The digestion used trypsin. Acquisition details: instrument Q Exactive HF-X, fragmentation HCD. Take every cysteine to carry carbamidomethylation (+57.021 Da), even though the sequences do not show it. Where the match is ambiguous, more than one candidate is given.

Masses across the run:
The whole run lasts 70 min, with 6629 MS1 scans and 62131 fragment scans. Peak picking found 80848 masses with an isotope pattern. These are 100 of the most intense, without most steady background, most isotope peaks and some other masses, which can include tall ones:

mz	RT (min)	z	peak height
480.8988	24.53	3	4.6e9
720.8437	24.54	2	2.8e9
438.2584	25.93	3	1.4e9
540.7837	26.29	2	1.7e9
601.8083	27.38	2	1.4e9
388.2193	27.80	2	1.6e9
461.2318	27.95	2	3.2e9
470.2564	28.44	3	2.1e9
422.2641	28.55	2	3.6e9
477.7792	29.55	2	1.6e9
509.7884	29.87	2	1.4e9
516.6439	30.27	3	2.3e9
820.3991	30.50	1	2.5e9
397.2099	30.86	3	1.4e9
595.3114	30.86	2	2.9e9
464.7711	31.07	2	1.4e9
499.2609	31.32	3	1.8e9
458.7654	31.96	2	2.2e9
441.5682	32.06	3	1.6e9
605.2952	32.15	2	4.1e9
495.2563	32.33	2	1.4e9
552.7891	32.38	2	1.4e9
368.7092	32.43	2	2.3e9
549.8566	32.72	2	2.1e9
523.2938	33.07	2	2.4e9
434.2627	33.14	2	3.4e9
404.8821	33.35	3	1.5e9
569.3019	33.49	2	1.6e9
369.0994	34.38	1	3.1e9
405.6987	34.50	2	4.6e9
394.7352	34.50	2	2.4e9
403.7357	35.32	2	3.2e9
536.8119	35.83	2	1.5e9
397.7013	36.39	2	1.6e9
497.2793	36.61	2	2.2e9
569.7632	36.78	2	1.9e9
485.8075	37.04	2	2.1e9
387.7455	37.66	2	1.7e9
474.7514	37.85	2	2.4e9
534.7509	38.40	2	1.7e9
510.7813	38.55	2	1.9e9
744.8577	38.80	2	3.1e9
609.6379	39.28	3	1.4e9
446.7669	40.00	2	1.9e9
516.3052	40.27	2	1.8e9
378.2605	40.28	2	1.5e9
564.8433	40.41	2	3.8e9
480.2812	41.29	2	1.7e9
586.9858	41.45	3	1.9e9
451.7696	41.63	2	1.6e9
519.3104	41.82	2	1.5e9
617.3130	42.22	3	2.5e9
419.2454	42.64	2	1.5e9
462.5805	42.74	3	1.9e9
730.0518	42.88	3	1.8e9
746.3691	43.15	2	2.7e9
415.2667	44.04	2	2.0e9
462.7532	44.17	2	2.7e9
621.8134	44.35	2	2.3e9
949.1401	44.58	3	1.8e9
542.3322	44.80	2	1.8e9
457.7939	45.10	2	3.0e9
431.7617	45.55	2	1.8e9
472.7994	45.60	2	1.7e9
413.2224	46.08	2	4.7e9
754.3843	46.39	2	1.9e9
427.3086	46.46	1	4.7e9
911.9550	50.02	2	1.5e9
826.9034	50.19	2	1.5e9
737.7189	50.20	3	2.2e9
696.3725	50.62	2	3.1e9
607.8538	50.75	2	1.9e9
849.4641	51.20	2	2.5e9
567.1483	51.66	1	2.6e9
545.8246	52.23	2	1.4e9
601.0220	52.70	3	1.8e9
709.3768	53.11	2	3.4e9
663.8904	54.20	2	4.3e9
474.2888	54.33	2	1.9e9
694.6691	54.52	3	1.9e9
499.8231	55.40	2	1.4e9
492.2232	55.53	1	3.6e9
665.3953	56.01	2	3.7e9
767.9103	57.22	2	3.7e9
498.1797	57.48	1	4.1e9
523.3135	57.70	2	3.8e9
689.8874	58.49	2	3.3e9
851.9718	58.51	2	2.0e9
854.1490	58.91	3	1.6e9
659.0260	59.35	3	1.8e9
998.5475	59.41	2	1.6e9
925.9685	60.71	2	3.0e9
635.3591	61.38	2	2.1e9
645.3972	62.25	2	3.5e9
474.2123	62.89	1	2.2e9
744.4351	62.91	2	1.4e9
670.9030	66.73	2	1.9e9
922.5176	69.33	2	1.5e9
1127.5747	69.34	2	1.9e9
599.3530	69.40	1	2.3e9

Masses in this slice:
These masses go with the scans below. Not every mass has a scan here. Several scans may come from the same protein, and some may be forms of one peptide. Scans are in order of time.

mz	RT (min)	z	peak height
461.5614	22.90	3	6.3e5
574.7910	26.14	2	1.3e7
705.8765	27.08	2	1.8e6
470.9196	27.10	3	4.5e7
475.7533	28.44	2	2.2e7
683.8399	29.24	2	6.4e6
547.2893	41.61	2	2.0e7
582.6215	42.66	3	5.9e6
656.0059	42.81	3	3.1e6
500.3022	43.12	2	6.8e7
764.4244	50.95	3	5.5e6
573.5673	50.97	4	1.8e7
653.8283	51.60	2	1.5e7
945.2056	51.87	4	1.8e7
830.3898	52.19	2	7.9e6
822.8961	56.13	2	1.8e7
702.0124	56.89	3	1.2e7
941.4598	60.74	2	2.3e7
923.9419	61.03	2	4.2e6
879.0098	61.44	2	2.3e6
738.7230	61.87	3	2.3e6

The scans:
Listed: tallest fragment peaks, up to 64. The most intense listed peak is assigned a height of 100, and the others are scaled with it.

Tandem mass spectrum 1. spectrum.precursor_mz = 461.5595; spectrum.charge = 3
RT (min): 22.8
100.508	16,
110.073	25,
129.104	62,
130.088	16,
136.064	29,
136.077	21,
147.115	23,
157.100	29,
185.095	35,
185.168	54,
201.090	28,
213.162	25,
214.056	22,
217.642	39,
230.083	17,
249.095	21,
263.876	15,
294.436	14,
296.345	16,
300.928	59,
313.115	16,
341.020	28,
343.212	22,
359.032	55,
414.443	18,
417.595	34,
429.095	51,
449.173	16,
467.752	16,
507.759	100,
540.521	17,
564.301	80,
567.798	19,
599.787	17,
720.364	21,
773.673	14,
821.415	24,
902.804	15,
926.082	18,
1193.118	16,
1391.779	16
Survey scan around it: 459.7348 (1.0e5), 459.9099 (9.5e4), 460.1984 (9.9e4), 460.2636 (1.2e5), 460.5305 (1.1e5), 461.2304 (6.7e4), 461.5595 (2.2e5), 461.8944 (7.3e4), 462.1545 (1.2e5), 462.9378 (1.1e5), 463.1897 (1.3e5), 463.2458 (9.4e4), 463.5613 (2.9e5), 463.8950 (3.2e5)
Sequence: TM[Oxidation]AELTSDEKNK, probability 0.90
Marked peaks: 129.104: y1-18, 130.088: y1-17, 147.115: y1, 185.095: b2-64, 249.095: b2, 449.173: b4, 467.752: y8^2, 567.798: y10^2, 720.364: y6, 821.415: y7

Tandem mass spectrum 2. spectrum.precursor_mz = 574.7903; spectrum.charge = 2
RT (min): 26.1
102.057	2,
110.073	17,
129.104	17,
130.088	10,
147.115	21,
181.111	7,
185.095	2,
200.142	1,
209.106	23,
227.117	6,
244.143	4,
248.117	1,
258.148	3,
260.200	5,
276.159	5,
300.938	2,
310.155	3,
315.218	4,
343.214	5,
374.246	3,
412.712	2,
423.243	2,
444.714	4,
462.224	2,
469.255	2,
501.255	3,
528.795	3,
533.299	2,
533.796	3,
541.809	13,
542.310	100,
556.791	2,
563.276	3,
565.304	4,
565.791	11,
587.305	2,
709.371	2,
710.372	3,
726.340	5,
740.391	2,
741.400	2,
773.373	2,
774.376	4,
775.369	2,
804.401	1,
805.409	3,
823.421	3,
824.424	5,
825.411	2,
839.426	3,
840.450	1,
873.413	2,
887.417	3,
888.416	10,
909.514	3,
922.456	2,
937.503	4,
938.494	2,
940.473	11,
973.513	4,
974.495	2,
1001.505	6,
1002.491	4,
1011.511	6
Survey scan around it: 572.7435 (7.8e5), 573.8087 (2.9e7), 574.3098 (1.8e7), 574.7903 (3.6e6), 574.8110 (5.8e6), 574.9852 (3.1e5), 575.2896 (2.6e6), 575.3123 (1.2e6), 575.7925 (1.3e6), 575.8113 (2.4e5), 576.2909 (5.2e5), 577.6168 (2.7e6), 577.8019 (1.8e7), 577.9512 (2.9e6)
Sequence: HATIYTGEEK, probability 0.99
Marked peaks: 102.057: Imm-E, 110.073: Imm-H, 129.104: y1-18, 130.088: y1-17, 147.115: y1, 181.111: a2, 209.106: b2, 258.148: y2-18, 276.159: y2, 310.155: b3, 423.243: b4, 462.224: y4, 563.276: y5, 565.791: parent-18^2, 726.340: y6, 839.426: y7, 873.413: b8, 922.456: y8-18, 940.473: y8, 1011.511: y9
Likely co-fragmented peptide: SRVPM[Oxidation]GENLK (2+), giving 244.143: b2, 260.200: y2, 343.214: b3, 374.246: y3, 587.305: b5, 773.373: b7, 804.401: y7, 887.417: b8

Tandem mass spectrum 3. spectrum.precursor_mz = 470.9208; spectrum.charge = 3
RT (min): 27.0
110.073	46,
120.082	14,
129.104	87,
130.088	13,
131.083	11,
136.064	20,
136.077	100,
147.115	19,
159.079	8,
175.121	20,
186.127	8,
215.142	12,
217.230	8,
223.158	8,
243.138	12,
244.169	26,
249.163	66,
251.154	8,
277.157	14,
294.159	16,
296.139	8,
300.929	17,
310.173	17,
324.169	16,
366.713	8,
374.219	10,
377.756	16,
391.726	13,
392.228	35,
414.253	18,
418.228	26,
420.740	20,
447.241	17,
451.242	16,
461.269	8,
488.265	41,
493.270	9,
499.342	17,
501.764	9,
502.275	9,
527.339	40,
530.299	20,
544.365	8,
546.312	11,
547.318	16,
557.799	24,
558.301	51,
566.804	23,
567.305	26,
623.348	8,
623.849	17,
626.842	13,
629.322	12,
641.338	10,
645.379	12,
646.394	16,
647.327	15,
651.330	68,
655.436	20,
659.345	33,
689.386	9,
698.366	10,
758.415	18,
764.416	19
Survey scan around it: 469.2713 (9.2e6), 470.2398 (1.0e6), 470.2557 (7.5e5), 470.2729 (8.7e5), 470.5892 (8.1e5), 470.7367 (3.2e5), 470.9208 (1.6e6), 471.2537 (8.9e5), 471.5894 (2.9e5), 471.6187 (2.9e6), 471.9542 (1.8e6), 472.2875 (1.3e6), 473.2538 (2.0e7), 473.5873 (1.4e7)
Sequence: ASHITHLYNAQR, probability 0.99
Marked peaks: 110.073: Imm-H, 131.083: a2, 136.077: Imm-Y, 159.079: b2, 175.121: y1, 296.139: b3, 324.169: b6^2, 374.219: y3, 418.228: y10^3, 447.241: y11^3, 451.242: y7^2, 488.265: y4, 501.764: y8^2, 558.301: y9^2, 626.842: y10^2, 629.322: b6-18, 647.327: b6, 651.330: y5, 764.416: y6
Likely co-fragmented peptide: RGTVIKVEGTQPK (3+), giving 147.115: y1, 244.169: y2, 414.253: b4, 527.339: b5, 530.299: y5, 655.436: b6, 659.345: y6, 758.415: y7

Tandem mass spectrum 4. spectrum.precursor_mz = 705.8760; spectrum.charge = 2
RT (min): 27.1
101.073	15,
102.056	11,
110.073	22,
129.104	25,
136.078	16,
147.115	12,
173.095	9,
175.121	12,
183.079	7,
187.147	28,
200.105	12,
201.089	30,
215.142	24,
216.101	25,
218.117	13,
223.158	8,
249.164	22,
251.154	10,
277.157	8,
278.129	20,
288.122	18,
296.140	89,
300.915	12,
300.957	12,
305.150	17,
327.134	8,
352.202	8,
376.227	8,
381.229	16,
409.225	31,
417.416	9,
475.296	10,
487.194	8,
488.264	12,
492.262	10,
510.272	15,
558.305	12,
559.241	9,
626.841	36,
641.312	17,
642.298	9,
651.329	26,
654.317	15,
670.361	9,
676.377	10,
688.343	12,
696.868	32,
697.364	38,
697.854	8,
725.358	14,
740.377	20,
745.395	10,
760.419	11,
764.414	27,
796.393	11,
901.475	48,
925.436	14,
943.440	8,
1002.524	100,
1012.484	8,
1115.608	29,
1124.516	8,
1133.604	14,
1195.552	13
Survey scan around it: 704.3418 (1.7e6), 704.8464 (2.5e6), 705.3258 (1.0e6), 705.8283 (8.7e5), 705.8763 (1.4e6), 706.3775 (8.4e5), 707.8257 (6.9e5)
Same neutral mass as scan 3, at another charge and at about the same time. Recurring here: that scan's b3, y1, y4, y5, y6, y9^2 and y10^2.
Sequence: ASHITHLYNAQR, probability 0.99
Marked peaks: 101.073: Imm-Q, 110.073: Imm-H, 136.078: Imm-Y, 175.121: y1, 187.147: internal IT-28, 200.105: internal AQ, 215.142: internal IT, 223.158: internal HI-28, 249.164: internal LY-28, 251.154: internal HI, 277.157: internal LY, 278.129: b3-18, 296.140: b3, 352.202: internal HIT, 381.229: a4, 409.225: b4, 488.264: y4, 492.262: b5-18, 510.272: b5, 558.305: y9^2, 626.841: y10^2, 651.329: y5, 670.361: y11^2, 696.868: parent-18^2, 697.364: parent-17^2, 760.419: b7, 764.414: y6, 901.475: y7, 1002.524: y8, 1115.608: y9

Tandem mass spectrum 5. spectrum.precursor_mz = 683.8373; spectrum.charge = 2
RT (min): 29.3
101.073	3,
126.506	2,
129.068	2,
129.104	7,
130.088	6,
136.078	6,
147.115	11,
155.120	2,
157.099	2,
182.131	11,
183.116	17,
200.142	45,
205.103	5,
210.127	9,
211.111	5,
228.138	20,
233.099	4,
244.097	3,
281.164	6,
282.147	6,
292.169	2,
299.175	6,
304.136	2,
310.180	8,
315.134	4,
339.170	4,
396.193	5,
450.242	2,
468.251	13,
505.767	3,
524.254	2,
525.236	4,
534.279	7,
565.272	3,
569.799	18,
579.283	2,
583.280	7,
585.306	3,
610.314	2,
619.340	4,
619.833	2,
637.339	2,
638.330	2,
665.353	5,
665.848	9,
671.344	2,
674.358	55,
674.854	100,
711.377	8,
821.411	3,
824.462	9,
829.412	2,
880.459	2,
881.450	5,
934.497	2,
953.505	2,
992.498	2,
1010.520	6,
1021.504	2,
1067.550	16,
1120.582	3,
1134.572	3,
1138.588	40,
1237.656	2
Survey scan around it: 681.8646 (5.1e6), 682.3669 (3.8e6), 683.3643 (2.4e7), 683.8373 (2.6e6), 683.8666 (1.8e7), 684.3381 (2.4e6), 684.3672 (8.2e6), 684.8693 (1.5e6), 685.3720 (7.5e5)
Against scan 1, this peptide measures about 16.00 Da lighter. Shared peaks include scan 1's y1 and y7. Moved by the same mass: scan 1's b2 to 233.099.
Sequence: TMAELTSDEKNK, probability 0.90
Marked peaks: 129.104: y1-18, 130.088: y1-17, 147.115: y1, 205.103: a2, 233.099: b2, 304.136: b3, 821.411: y7, 934.497: y8, 1134.572: y10
Likely co-fragmented peptide: QVAGGELKDGTYK (2+), giving 228.138: b2, 299.175: b3, 310.180: y2, 468.251: y4, 583.280: y5, 711.377: y6, 824.462: y7, 953.505: y8, 1067.550: y10, 1138.588: y11, 1237.656: y12

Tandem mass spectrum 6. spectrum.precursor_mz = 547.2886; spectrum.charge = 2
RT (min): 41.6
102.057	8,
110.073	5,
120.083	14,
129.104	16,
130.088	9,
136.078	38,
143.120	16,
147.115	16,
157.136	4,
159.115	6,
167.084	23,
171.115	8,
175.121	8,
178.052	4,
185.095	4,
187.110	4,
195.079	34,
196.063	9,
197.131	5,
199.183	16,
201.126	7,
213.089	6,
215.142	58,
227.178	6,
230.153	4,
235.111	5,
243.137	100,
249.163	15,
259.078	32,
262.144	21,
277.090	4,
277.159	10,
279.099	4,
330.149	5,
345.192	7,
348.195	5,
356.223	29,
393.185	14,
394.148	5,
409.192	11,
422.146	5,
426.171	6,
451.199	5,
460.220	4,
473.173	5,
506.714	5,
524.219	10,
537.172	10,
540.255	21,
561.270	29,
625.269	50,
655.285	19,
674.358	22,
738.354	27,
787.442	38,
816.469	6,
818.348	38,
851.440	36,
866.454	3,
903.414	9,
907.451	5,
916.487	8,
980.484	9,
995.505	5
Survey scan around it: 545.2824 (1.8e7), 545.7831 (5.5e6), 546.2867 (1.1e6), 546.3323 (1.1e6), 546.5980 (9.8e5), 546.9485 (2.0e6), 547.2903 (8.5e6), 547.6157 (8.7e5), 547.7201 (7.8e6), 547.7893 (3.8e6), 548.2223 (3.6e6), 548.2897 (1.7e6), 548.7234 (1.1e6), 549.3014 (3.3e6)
Sequence: IELITDSM[Oxidation]R, probability 0.99
Marked peaks: 102.057: Imm-E, 175.121: y1, 215.142: a2, 243.137: b2, 345.192: y3-64, 356.223: b3, 409.192: y3, 460.220: y4-64, 524.219: y4, 561.270: y5-64, 625.269: y5, 674.358: y6-64, 738.354: y6, 787.442: y7-64, 851.440: y7, 916.487: y8-64, 980.484: y8

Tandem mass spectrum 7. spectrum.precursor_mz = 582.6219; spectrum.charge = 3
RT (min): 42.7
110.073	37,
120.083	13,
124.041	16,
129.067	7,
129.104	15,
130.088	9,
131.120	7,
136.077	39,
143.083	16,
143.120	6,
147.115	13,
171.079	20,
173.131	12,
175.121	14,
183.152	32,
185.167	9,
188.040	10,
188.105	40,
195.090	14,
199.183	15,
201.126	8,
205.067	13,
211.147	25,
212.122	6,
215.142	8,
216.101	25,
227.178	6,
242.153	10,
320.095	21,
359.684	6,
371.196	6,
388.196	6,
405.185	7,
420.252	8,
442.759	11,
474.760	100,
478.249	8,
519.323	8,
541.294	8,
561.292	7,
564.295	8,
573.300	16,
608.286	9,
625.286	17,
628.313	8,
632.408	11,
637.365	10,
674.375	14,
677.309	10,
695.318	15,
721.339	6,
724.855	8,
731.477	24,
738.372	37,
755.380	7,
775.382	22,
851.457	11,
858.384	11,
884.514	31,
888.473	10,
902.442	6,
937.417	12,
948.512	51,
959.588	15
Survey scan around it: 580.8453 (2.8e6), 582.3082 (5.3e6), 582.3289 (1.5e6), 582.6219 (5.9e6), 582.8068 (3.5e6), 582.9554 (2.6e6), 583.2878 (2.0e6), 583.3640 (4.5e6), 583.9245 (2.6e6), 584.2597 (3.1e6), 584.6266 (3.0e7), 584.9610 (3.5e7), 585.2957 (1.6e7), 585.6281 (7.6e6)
Sequence: HGINADSYLGHFEASK, probability 0.99
Marked peaks: 110.073: Imm-H, 120.083: Imm-F, 129.104: y1-18, 130.088: y1-17, 136.077: Imm-Y, 147.115: y1, 195.090: b2, 359.684: y6^2, 388.196: y7^2, 608.286: b6, 677.309: b7-18, 695.318: b7, 721.339: b13^2, 775.382: y7, 858.384: b8, 888.473: y8
Likely co-fragmented peptide: NTPIIM[Oxidation]MTAR (2+), giving 175.121: y1, 216.101: b2, 478.249: y4, 625.286: y5, 738.372: y6, 851.457: y7, 948.512: y8

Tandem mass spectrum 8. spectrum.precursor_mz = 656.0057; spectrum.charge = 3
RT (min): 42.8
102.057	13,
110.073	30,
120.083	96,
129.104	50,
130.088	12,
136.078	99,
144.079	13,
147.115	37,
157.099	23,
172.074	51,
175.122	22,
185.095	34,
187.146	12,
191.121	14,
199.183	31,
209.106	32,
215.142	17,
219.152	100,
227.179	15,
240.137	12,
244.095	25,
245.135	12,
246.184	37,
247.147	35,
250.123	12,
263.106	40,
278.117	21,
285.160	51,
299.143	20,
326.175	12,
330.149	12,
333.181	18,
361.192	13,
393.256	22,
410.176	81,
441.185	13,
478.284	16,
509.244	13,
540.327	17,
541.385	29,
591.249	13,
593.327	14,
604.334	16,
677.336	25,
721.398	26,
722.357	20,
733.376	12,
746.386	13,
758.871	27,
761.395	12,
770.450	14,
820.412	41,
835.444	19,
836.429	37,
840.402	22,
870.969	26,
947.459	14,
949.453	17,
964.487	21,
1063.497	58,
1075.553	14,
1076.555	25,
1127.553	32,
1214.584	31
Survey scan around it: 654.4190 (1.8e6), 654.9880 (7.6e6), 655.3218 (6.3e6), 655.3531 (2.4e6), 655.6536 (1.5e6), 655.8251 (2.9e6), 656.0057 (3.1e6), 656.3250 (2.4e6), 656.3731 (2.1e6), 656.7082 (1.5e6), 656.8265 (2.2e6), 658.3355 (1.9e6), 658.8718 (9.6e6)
Sequence: HATIYTGEEKIEDGFVR picked at isotope +1, probability 0.60; another sequence or form, probability 0.40
Marked peaks: 102.057: Imm-E, 110.073: Imm-H, 120.083: Imm-F, 136.078: Imm-Y, 175.122: y1, 209.106: b2, 478.284: y4, 722.357: y6, 835.444: y7, 1075.553: y9-17, 1076.555: y9-17 M+1

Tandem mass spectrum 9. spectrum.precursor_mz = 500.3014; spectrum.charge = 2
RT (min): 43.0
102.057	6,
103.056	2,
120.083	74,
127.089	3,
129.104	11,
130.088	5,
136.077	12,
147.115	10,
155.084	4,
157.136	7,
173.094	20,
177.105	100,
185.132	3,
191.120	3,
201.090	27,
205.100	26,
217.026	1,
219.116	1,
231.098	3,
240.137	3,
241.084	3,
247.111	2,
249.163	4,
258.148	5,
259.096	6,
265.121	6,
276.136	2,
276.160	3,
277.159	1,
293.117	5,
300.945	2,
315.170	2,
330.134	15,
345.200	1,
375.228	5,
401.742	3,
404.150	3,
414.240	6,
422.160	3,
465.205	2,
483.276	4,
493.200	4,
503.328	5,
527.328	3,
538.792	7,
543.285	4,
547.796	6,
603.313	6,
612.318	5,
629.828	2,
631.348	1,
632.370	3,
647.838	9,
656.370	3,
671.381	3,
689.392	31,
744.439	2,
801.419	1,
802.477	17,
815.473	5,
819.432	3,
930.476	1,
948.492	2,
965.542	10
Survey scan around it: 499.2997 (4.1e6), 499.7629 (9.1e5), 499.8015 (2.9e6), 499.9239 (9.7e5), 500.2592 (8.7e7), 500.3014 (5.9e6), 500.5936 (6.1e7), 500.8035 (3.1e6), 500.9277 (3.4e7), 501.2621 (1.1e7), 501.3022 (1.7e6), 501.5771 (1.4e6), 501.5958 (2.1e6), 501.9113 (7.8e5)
Sequence: AIALQNLEK, probability 0.90
Marked peaks: 102.057: Imm-E, 129.104: y1-18, 130.088: y1-17, 147.115: y1, 157.136: a2, 185.132: b2, 258.148: y2-18, 276.160: y2, 631.348: y5, 744.439: y6, 815.473: y7
Likely co-fragmented peptide: GFAEEYLGEKVEK (3+), giving 205.100: b2, 276.136: b3, 375.228: y3, 503.328: y4, 632.370: y5, 689.392: y6, 802.477: y7, 965.542: y8

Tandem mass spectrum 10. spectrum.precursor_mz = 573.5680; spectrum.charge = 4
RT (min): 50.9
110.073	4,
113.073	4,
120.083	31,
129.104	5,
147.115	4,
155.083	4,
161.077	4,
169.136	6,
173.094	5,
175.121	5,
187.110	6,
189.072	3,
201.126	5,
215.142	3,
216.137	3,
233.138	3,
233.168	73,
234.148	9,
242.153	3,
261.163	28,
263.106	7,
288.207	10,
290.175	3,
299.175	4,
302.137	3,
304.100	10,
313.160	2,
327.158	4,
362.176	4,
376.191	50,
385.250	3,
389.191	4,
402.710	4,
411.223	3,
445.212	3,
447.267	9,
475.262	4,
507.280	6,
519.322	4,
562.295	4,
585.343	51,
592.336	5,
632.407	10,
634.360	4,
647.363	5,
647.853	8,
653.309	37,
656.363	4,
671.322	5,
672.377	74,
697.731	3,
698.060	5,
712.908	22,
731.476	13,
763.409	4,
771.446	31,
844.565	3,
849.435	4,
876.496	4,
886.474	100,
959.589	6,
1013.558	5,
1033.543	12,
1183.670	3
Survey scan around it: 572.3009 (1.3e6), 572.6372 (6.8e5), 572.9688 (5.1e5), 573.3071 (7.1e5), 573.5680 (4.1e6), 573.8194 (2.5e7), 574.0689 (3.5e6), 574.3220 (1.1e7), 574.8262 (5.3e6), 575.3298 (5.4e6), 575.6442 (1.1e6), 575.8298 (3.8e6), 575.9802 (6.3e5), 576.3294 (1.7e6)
Sequence: EAAERNPVIQGIHLEGPFVSK, probability 0.99
Marked peaks: 110.073: Imm-H, 120.083: Imm-F, 129.104: y1-18, 147.115: y1, 173.094: a2, 216.137: y2-18, 234.148: y2, 299.175: internal IQG, 327.158: b6-18^2, 507.280: y9^2, 592.336: y11^2, 634.360: y6, 647.363: y12-18^2, 647.853: y12-17^2, 653.309: b6-18, 656.363: y12^2, 671.322: b6, 697.731: y19^3, 698.060: y19^3 M+1, 712.908: y13^2, 763.409: y7, 849.435: b8-18, 876.496: y8, 1013.558: y9, 1183.670: y11
Likely co-fragmented peptide: LFDVSPAEIR (2+), giving 175.121: y1, 261.163: b2, 288.207: y2, 376.191: b3, 475.262: b4, 562.295: b5, 585.343: y5, 672.377: y6, 771.446: y7, 886.474: y8, 1033.543: y9

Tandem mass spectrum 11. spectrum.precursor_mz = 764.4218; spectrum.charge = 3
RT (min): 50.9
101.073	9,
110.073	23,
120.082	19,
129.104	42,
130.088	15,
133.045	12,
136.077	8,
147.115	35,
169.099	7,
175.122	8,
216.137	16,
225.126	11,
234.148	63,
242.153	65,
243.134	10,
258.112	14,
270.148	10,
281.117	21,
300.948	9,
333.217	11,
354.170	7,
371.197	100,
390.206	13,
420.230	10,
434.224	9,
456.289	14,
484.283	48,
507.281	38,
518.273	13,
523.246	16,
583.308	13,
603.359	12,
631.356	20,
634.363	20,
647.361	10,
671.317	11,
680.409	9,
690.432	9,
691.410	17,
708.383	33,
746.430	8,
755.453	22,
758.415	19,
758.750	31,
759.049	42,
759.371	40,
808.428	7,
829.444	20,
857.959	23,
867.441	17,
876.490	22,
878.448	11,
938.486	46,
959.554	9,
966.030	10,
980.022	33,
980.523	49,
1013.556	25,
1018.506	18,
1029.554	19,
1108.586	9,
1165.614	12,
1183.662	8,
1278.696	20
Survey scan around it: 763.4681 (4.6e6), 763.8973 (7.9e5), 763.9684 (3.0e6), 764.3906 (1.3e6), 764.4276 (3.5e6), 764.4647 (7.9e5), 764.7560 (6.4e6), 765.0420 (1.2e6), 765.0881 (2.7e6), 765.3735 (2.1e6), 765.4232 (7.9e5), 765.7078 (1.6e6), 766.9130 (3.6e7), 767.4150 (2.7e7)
Same neutral mass as scan 10, in a different charge state and at about the same time. Recurring here: scan 10's b6, y1, y2, y6, y8, y9, y9^2 and y11.
Sequence: EAAERNPVIQGIHLEGPFVSK, probability 0.99
Marked peaks: 101.073: Imm-Q, 110.073: Imm-H, 120.082: Imm-F, 129.104: y1-18, 130.088: y1-17, 147.115: y1, 216.137: y2-18, 234.148: y2, 242.153: internal IQ, 333.217: y3, 434.224: b8^2, 507.281: y9^2, 583.308: b11^2, 634.363: y6, 647.361: y12-18^2, 671.317: b6, 708.383: b13^2, 758.415: parent-18^3, 758.750: parent-17^3, 829.444: b15^2, 857.959: b16^2, 867.441: b8, 876.490: y8, 980.022: b18^2, 980.523: b9, 1013.556: y9, 1029.554: b19^2, 1108.586: b10, 1165.614: b11, 1183.662: y11, 1278.696: b12

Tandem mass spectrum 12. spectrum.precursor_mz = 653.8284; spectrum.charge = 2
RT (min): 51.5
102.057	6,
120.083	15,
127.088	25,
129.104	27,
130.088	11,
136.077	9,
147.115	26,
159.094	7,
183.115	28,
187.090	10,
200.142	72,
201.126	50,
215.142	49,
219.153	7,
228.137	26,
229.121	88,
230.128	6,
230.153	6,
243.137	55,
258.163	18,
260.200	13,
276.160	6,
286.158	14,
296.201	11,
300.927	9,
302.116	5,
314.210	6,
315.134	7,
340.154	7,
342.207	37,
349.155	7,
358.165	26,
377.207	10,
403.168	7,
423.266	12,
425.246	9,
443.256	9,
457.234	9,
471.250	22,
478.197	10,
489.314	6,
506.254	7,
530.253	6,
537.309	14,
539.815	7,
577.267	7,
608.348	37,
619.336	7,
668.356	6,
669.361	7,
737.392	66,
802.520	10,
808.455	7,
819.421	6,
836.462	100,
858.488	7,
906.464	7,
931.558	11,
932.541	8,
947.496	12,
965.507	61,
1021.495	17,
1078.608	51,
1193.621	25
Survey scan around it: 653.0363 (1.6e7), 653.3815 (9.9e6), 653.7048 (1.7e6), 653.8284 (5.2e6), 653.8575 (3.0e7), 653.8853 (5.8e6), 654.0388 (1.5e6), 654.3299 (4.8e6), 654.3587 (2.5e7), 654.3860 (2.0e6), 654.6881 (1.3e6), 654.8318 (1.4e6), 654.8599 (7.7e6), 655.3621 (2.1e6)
Sequence: VWDTWIETKE, probability 0.90
Marked peaks: 102.057: Imm-E, 159.094: Imm-W, 258.163: a2, 276.160: y2, 286.158: b2, 377.207: y3, 506.254: y4, 619.336: y5, 906.464: y7, 1021.495: y8
Likely co-fragmented peptide: LDLEVEANYIK (2+), giving 147.115: y1, 229.121: b2, 260.200: y2, 342.207: b3, 423.266: y3, 471.250: b4, 537.309: y4, 608.348: y5, 737.392: y6, 836.462: y7, 965.507: y8, 1193.621: y10

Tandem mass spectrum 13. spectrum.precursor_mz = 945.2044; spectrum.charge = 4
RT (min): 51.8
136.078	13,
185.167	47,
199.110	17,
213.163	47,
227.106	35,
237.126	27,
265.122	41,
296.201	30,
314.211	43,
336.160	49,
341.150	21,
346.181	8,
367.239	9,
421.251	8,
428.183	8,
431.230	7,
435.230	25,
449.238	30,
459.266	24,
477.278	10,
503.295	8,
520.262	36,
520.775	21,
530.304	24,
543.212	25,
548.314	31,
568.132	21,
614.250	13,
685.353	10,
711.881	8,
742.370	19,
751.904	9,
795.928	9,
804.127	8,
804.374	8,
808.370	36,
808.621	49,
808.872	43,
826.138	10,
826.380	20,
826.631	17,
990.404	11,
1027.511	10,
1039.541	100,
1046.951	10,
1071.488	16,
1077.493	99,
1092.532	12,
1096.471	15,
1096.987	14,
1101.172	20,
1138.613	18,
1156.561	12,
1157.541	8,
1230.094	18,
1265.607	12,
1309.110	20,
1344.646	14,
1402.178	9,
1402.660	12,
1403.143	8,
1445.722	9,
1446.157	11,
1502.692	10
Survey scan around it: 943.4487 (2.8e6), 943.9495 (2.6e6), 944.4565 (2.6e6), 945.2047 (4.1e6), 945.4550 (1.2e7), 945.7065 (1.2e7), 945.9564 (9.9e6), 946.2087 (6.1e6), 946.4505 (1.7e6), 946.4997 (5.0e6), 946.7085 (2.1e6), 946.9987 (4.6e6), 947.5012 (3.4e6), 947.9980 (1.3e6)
Sequence: LVTYAPENSDASAFEEYCVEHNIVPSIGHSNATR, probability 0.90
Marked peaks: 136.078: Imm-Y, 185.167: a2, 199.110: internal PE-28, 213.163: b2, 227.106: internal PE, 237.126: internal TY-28, 265.122: internal TY, 296.201: b3-18, 314.211: b3, 336.160: internal TYA, 341.150: internal PEN, 428.183: internal PENS, 435.230: internal VTYA, 459.266: b4-18, 477.278: b4, 530.304: b5-18, 543.212: internal PENSD, 548.314: b5, 614.250: internal PENSDA, 685.353: y6, 742.370: y7, 751.904: y14^2, 1027.511: y18^2, 1039.541: y10, 1101.172: y30^3, 1138.613: y11, 1156.561: y20^2, 1230.094: y21^2, 1265.607: y22^2, 1309.110: y23^2, 1344.646: y24^2, 1502.692: y27^2

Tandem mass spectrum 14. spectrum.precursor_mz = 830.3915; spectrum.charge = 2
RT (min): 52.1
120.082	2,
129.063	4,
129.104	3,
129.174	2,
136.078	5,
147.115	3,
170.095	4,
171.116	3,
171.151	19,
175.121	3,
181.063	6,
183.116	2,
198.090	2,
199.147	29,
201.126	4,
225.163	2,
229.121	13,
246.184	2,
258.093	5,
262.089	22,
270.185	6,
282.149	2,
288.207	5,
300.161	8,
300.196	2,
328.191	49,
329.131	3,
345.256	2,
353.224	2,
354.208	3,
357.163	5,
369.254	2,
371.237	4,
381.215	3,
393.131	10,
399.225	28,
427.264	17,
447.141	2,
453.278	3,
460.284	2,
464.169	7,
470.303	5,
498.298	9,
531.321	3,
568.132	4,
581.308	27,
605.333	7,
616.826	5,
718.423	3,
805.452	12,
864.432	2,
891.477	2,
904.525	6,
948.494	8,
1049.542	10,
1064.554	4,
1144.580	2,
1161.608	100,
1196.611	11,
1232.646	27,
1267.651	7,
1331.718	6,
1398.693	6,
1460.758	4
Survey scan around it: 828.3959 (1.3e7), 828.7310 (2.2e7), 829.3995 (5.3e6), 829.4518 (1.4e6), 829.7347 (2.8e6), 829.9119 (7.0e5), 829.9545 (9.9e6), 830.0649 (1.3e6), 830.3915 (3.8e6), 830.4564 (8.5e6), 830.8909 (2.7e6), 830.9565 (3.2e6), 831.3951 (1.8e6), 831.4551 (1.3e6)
Sequence: NM[Oxidation]MAFTGCSIADVVK, probability 0.99
Marked peaks: 120.082: Imm-F, 129.104: y1-18, 147.115: y1, 198.090: b2-64, 246.184: y2, 262.089: b2, 329.131: b3-64, 345.256: y3, 393.131: b3, 447.141: b4-17, 460.284: y4, 464.169: b4, 531.321: y5, 891.477: y8, 948.494: y9, 1049.542: y10, 1196.611: y11, 1267.651: y12, 1398.693: y13
Likely co-fragmented peptide: VVEVAPCVSISTELR (2+), giving 175.121: y1, 199.147: b2, 288.207: y2, 328.191: b3, 498.298: b5, 605.333: y5, 718.423: y6, 805.452: y7, 904.525: y8, 1064.554: y9, 1161.608: y10, 1232.646: y11, 1331.718: y12, 1460.758: y13

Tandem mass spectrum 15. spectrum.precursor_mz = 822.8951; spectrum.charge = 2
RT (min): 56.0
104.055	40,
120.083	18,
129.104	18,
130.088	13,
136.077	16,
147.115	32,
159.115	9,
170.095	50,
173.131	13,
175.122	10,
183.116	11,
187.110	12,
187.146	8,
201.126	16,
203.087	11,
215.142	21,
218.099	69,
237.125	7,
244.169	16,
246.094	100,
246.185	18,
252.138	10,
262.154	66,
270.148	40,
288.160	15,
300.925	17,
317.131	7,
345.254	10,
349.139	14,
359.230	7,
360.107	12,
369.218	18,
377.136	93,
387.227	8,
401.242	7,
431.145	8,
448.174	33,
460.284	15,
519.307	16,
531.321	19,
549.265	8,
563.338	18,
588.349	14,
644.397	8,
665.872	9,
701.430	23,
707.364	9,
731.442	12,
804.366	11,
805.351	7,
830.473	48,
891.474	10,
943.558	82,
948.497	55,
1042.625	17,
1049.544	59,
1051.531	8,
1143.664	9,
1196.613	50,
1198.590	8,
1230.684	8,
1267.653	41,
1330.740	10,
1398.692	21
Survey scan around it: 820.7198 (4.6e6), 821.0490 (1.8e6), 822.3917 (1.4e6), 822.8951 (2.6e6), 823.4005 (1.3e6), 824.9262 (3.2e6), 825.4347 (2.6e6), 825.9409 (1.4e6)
Sequence: NMMAFTGCSIADVVK picked at isotope +1, probability 0.99
Marked peaks: 104.055: Imm-M, 120.083: Imm-F, 129.104: y1-18, 130.088: y1-17, 147.115: y1, 173.131: internal SI-28, 183.116: internal SI-18, 201.126: internal SI, 203.087: internal MA, 218.099: a2, 246.094: b2, 246.185: y2, 345.254: y3, 349.139: a3, 360.107: b3-17, 377.136: b3, 431.145: b4-17, 448.174: b4, 460.284: y4, 531.321: y5, 731.442: y7, 891.474: y8, 948.497: y9, 1049.544: y10, 1196.613: y11, 1267.653: y12, 1398.692: y13

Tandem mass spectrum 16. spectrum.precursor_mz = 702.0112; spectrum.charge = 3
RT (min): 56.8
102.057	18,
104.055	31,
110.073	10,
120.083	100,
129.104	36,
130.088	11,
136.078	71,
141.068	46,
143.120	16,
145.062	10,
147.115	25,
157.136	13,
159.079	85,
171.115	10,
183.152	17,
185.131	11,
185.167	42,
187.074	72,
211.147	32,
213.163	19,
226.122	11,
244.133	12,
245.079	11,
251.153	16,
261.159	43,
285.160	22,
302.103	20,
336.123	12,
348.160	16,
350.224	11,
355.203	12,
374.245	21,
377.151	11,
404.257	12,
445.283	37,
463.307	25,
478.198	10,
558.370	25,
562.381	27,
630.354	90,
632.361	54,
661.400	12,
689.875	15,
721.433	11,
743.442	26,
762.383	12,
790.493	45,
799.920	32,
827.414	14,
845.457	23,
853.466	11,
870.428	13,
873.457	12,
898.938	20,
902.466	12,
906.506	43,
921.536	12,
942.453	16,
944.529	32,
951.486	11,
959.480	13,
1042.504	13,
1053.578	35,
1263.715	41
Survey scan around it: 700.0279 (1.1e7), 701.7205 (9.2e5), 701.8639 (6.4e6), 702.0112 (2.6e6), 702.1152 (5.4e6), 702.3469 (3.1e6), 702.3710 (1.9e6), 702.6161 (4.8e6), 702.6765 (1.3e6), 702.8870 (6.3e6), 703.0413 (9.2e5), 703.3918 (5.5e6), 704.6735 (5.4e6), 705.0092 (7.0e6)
Sequence: GEN[Deamidated]GFGYDPLFYLPEKEK, probability 0.98
Marked peaks: 102.057: Imm-E, 120.083: Imm-F, 129.104: y1-18, 130.088: y1-17, 136.078: Imm-Y, 147.115: y1, 159.079: a2, 183.152: internal PL-28, 187.074: b2, 211.147: internal PL, 245.079: internal EN[Deamidated], 302.103: b3, 336.123: internal GYD, 355.203: internal PEK, 377.151: internal N[Deamidated]GFG, 404.257: y3, 630.354: y5, 632.361: y10^2, 689.875: y11^2, 743.442: y6, 799.920: y13^2, 873.457: y14^2, 906.506: y7, 959.480: y16^2, 1053.578: y8, 1263.715: y10

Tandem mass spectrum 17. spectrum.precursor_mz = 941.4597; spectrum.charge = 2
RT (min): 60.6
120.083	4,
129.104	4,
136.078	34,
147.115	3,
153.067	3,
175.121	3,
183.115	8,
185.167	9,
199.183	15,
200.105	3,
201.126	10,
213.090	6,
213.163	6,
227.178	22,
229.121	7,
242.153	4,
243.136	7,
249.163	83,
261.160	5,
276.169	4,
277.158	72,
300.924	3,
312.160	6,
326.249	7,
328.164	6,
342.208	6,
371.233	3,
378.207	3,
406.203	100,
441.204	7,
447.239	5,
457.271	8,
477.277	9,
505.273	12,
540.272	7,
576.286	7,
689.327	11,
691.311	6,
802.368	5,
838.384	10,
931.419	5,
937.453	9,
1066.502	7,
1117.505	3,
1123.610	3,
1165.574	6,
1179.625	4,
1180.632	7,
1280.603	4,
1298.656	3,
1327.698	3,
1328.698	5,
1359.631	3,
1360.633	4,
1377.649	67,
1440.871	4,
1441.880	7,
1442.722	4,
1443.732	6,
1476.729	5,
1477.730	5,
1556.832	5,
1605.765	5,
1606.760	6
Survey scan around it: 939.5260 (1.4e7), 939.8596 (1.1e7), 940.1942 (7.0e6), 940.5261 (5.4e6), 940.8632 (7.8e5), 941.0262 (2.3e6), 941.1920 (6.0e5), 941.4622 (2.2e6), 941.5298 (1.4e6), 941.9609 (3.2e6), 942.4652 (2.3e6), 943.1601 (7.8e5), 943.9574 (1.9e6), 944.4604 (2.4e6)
Sequence: YIEVPDVEVFDEWNK, probability 0.99
Marked peaks: 120.083: Imm-F, 129.104: y1-18, 136.078: Imm-Y, 147.115: y1, 201.126: internal EV-28, 213.090: internal PD, 229.121: internal EV, 243.136: internal IE, 249.163: a2, 261.160: y2, 277.158: b2, 312.160: internal VPD, 342.208: internal IEV, 378.207: a3, 406.203: b3, 441.204: internal EVPD, 447.239: y3, 477.277: a4, 505.273: b4, 540.272: internal PDVEV, 576.286: y4, 689.327: y11^2, 691.311: y5, 838.384: y6, 937.453: y7, 1066.502: y8, 1165.574: y9, 1280.603: y10, 1359.631: y11-18, 1360.633: y11-17, 1377.649: y11, 1476.729: y12, 1477.730: y12 M+1, 1605.765: y13, 1606.760: y13 M+1

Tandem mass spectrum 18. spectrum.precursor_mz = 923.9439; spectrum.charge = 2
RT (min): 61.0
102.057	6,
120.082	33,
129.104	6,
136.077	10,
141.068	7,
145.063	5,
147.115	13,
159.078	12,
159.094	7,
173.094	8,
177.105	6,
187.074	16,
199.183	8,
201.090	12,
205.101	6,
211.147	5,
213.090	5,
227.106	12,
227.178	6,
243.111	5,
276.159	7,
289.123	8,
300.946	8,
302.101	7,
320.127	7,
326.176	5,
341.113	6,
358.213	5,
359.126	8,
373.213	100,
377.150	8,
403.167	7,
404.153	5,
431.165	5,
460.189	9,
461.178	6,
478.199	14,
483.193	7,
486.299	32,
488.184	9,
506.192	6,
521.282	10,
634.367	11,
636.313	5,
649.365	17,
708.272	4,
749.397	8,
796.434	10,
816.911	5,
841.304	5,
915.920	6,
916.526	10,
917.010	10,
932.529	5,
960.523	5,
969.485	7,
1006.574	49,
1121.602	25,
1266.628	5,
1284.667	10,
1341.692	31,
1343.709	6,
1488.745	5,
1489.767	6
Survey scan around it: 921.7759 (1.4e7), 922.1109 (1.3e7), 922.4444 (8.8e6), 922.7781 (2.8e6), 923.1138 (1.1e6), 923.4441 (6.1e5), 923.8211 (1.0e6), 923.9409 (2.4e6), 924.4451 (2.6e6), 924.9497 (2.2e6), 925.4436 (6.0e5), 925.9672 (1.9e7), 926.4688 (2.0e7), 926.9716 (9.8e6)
Relative to scan 16, this peptide measures about 257.14 Da lighter. Recurring here: scan 16's b2, b3 and y1. Shifted by that mass: that scan's y5 to 373.213 (y3 here), y6 to 486.299 (y4 here), y7 to 649.365 (y5 here), y8 to 796.434 (y6 here), y10 to 1006.574 (y8 here).
Sequence: GEN[Deamidated]GFGYDPLFYLPEK, probability 0.99
Marked peaks: 102.057: Imm-E, 120.082: Imm-F, 129.104: y1-18, 136.077: Imm-Y, 147.115: y1, 159.078: a2, 177.105: internal GF-28, 187.074: b2, 205.101: internal GF, 211.147: internal PL, 213.090: internal DP, 227.106: internal PE, 276.159: y2, 302.101: b3, 320.127: internal N[Deamidated]GF, 326.176: internal DPL, 341.113: b4-18, 359.126: b4, 373.213: y3, 377.150: internal N[Deamidated]GFG, 478.199: a5, 483.193: internal FGYD, 486.299: y4, 488.184: b5-18, 506.192: b5, 521.282: internal PLFY, 634.367: internal PLFYL, 649.365: y5, 708.272: b7-18, 796.434: y6, 841.304: b8, 1006.574: y8, 1121.602: y9, 1284.667: y10, 1341.692: y11

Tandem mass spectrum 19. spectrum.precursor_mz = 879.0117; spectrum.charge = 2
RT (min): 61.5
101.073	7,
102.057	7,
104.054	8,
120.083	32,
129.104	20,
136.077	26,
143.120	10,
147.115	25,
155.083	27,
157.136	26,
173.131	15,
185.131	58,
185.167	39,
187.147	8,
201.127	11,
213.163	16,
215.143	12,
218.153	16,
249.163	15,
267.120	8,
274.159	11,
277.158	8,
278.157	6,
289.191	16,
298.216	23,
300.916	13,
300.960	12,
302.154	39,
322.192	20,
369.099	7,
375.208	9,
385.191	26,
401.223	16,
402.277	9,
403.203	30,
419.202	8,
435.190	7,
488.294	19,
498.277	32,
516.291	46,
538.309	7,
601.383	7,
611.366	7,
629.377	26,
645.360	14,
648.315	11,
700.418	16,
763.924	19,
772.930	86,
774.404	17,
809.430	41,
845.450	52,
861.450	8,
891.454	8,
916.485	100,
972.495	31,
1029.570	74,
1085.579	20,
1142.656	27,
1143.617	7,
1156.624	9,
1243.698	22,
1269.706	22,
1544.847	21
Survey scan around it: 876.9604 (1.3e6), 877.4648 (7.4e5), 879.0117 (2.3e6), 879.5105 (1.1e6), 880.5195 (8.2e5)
Sequence: VIPGFTLIAAENELAAK, probability 0.99
Marked peaks: 102.057: Imm-E, 120.083: Imm-F, 129.104: y1-18, 147.115: y1, 155.083: internal PG, 157.136: internal IA-28, 185.131: internal IA, 185.167: a2, 187.147: internal TL-28, 201.127: y2-17, 213.163: b2, 215.143: internal TL, 218.153: y2, 289.191: y3, 298.216: internal LIA, 302.154: internal PGF, 402.277: y4, 403.203: internal PGFT, 516.291: internal PGFTL, 629.377: internal PGFTLI, 645.360: y6, 763.924: y15-18^2, 772.930: y15^2, 774.404: y7, 845.450: y8, 916.485: y9, 1029.570: y10, 1142.656: y11, 1243.698: y12, 1544.847: y15

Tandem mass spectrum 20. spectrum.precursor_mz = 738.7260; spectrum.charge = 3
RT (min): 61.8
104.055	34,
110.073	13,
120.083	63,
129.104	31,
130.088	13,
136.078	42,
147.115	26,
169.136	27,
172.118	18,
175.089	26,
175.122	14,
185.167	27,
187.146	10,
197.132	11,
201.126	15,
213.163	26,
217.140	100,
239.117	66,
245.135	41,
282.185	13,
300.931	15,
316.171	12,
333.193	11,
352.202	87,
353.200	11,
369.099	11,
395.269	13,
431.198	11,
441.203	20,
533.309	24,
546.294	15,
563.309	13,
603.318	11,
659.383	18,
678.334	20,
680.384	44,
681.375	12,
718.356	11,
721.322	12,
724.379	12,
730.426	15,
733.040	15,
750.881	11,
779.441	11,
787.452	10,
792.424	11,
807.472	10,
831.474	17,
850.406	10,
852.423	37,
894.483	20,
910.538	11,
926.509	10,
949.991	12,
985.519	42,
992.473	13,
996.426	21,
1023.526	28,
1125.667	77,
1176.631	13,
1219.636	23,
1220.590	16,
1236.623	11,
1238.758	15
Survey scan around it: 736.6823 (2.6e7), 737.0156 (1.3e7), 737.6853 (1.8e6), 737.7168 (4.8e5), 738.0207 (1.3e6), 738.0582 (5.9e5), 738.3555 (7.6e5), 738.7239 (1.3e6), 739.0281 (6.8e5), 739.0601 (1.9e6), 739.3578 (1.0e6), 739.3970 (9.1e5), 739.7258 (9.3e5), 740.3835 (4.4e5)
Sequence: no confident match

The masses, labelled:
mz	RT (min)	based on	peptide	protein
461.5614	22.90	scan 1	TM[Oxidation]AELTSDEKNK	rph
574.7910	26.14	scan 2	HATIYTGEEK	nagA
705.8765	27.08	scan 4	ASHITHLYNAQR	nagA
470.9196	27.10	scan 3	ASHITHLYNAQR	nagA
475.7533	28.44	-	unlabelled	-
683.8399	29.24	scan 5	TMAELTSDEKNK	rph
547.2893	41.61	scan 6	IELITDSM[Oxidation]R	nagA
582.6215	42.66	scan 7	HGINADSYLGHFEASK	tyrP
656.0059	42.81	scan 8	HATIYTGEEKIEDGFVR picked at isotope +1 (uncertain)	nagA, if the peptide is right
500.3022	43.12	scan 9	AIALQNLEK	rph
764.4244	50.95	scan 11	EAAERNPVIQGIHLEGPFVSK	nagA
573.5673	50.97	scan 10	EAAERNPVIQGIHLEGPFVSK	nagA
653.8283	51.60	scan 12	VWDTWIETKE	rph
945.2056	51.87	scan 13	LVTYAPENSDASAFEEYCVEHNIVPSIGHSNATR	nagA
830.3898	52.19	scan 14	NM[Oxidation]MAFTGCSIADVVK	nagA
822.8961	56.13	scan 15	NMMAFTGCSIADVVK picked at isotope +1	nagA
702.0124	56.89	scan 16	GEN[Deamidated]GFGYDPLFYLPEKEK	rph
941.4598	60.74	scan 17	YIEVPDVEVFDEWNK	nagA
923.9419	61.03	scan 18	GEN[Deamidated]GFGYDPLFYLPEK	rph
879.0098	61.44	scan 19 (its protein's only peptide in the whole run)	VIPGFTLIAAENELAAK	Glycerate kinase (A0AAW9JTH8) (rests on one peptide)
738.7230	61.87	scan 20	unlabelled	-

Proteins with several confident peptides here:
- Scans 1, 5, 9, 12, 16 and 18: 5 peptides of Multifunctional fusion protein (rph, A0AAW9JSX9). These scans cover residues 400-429 and 434-452 of its 452 residues.
- Scans 2, 3, 4, 6, 10, 11, 13, 14, 15 and 17: 7 peptides of N-acetylglucosamine-6-phosphate deacetylase (nagA, A0AAW9JQN7). These scans cover residues 8-17, 115-135, 145-159, 167-200, 208-219, 266-274 and 317-331 of its 377 residues. Scan 8 may belong here too.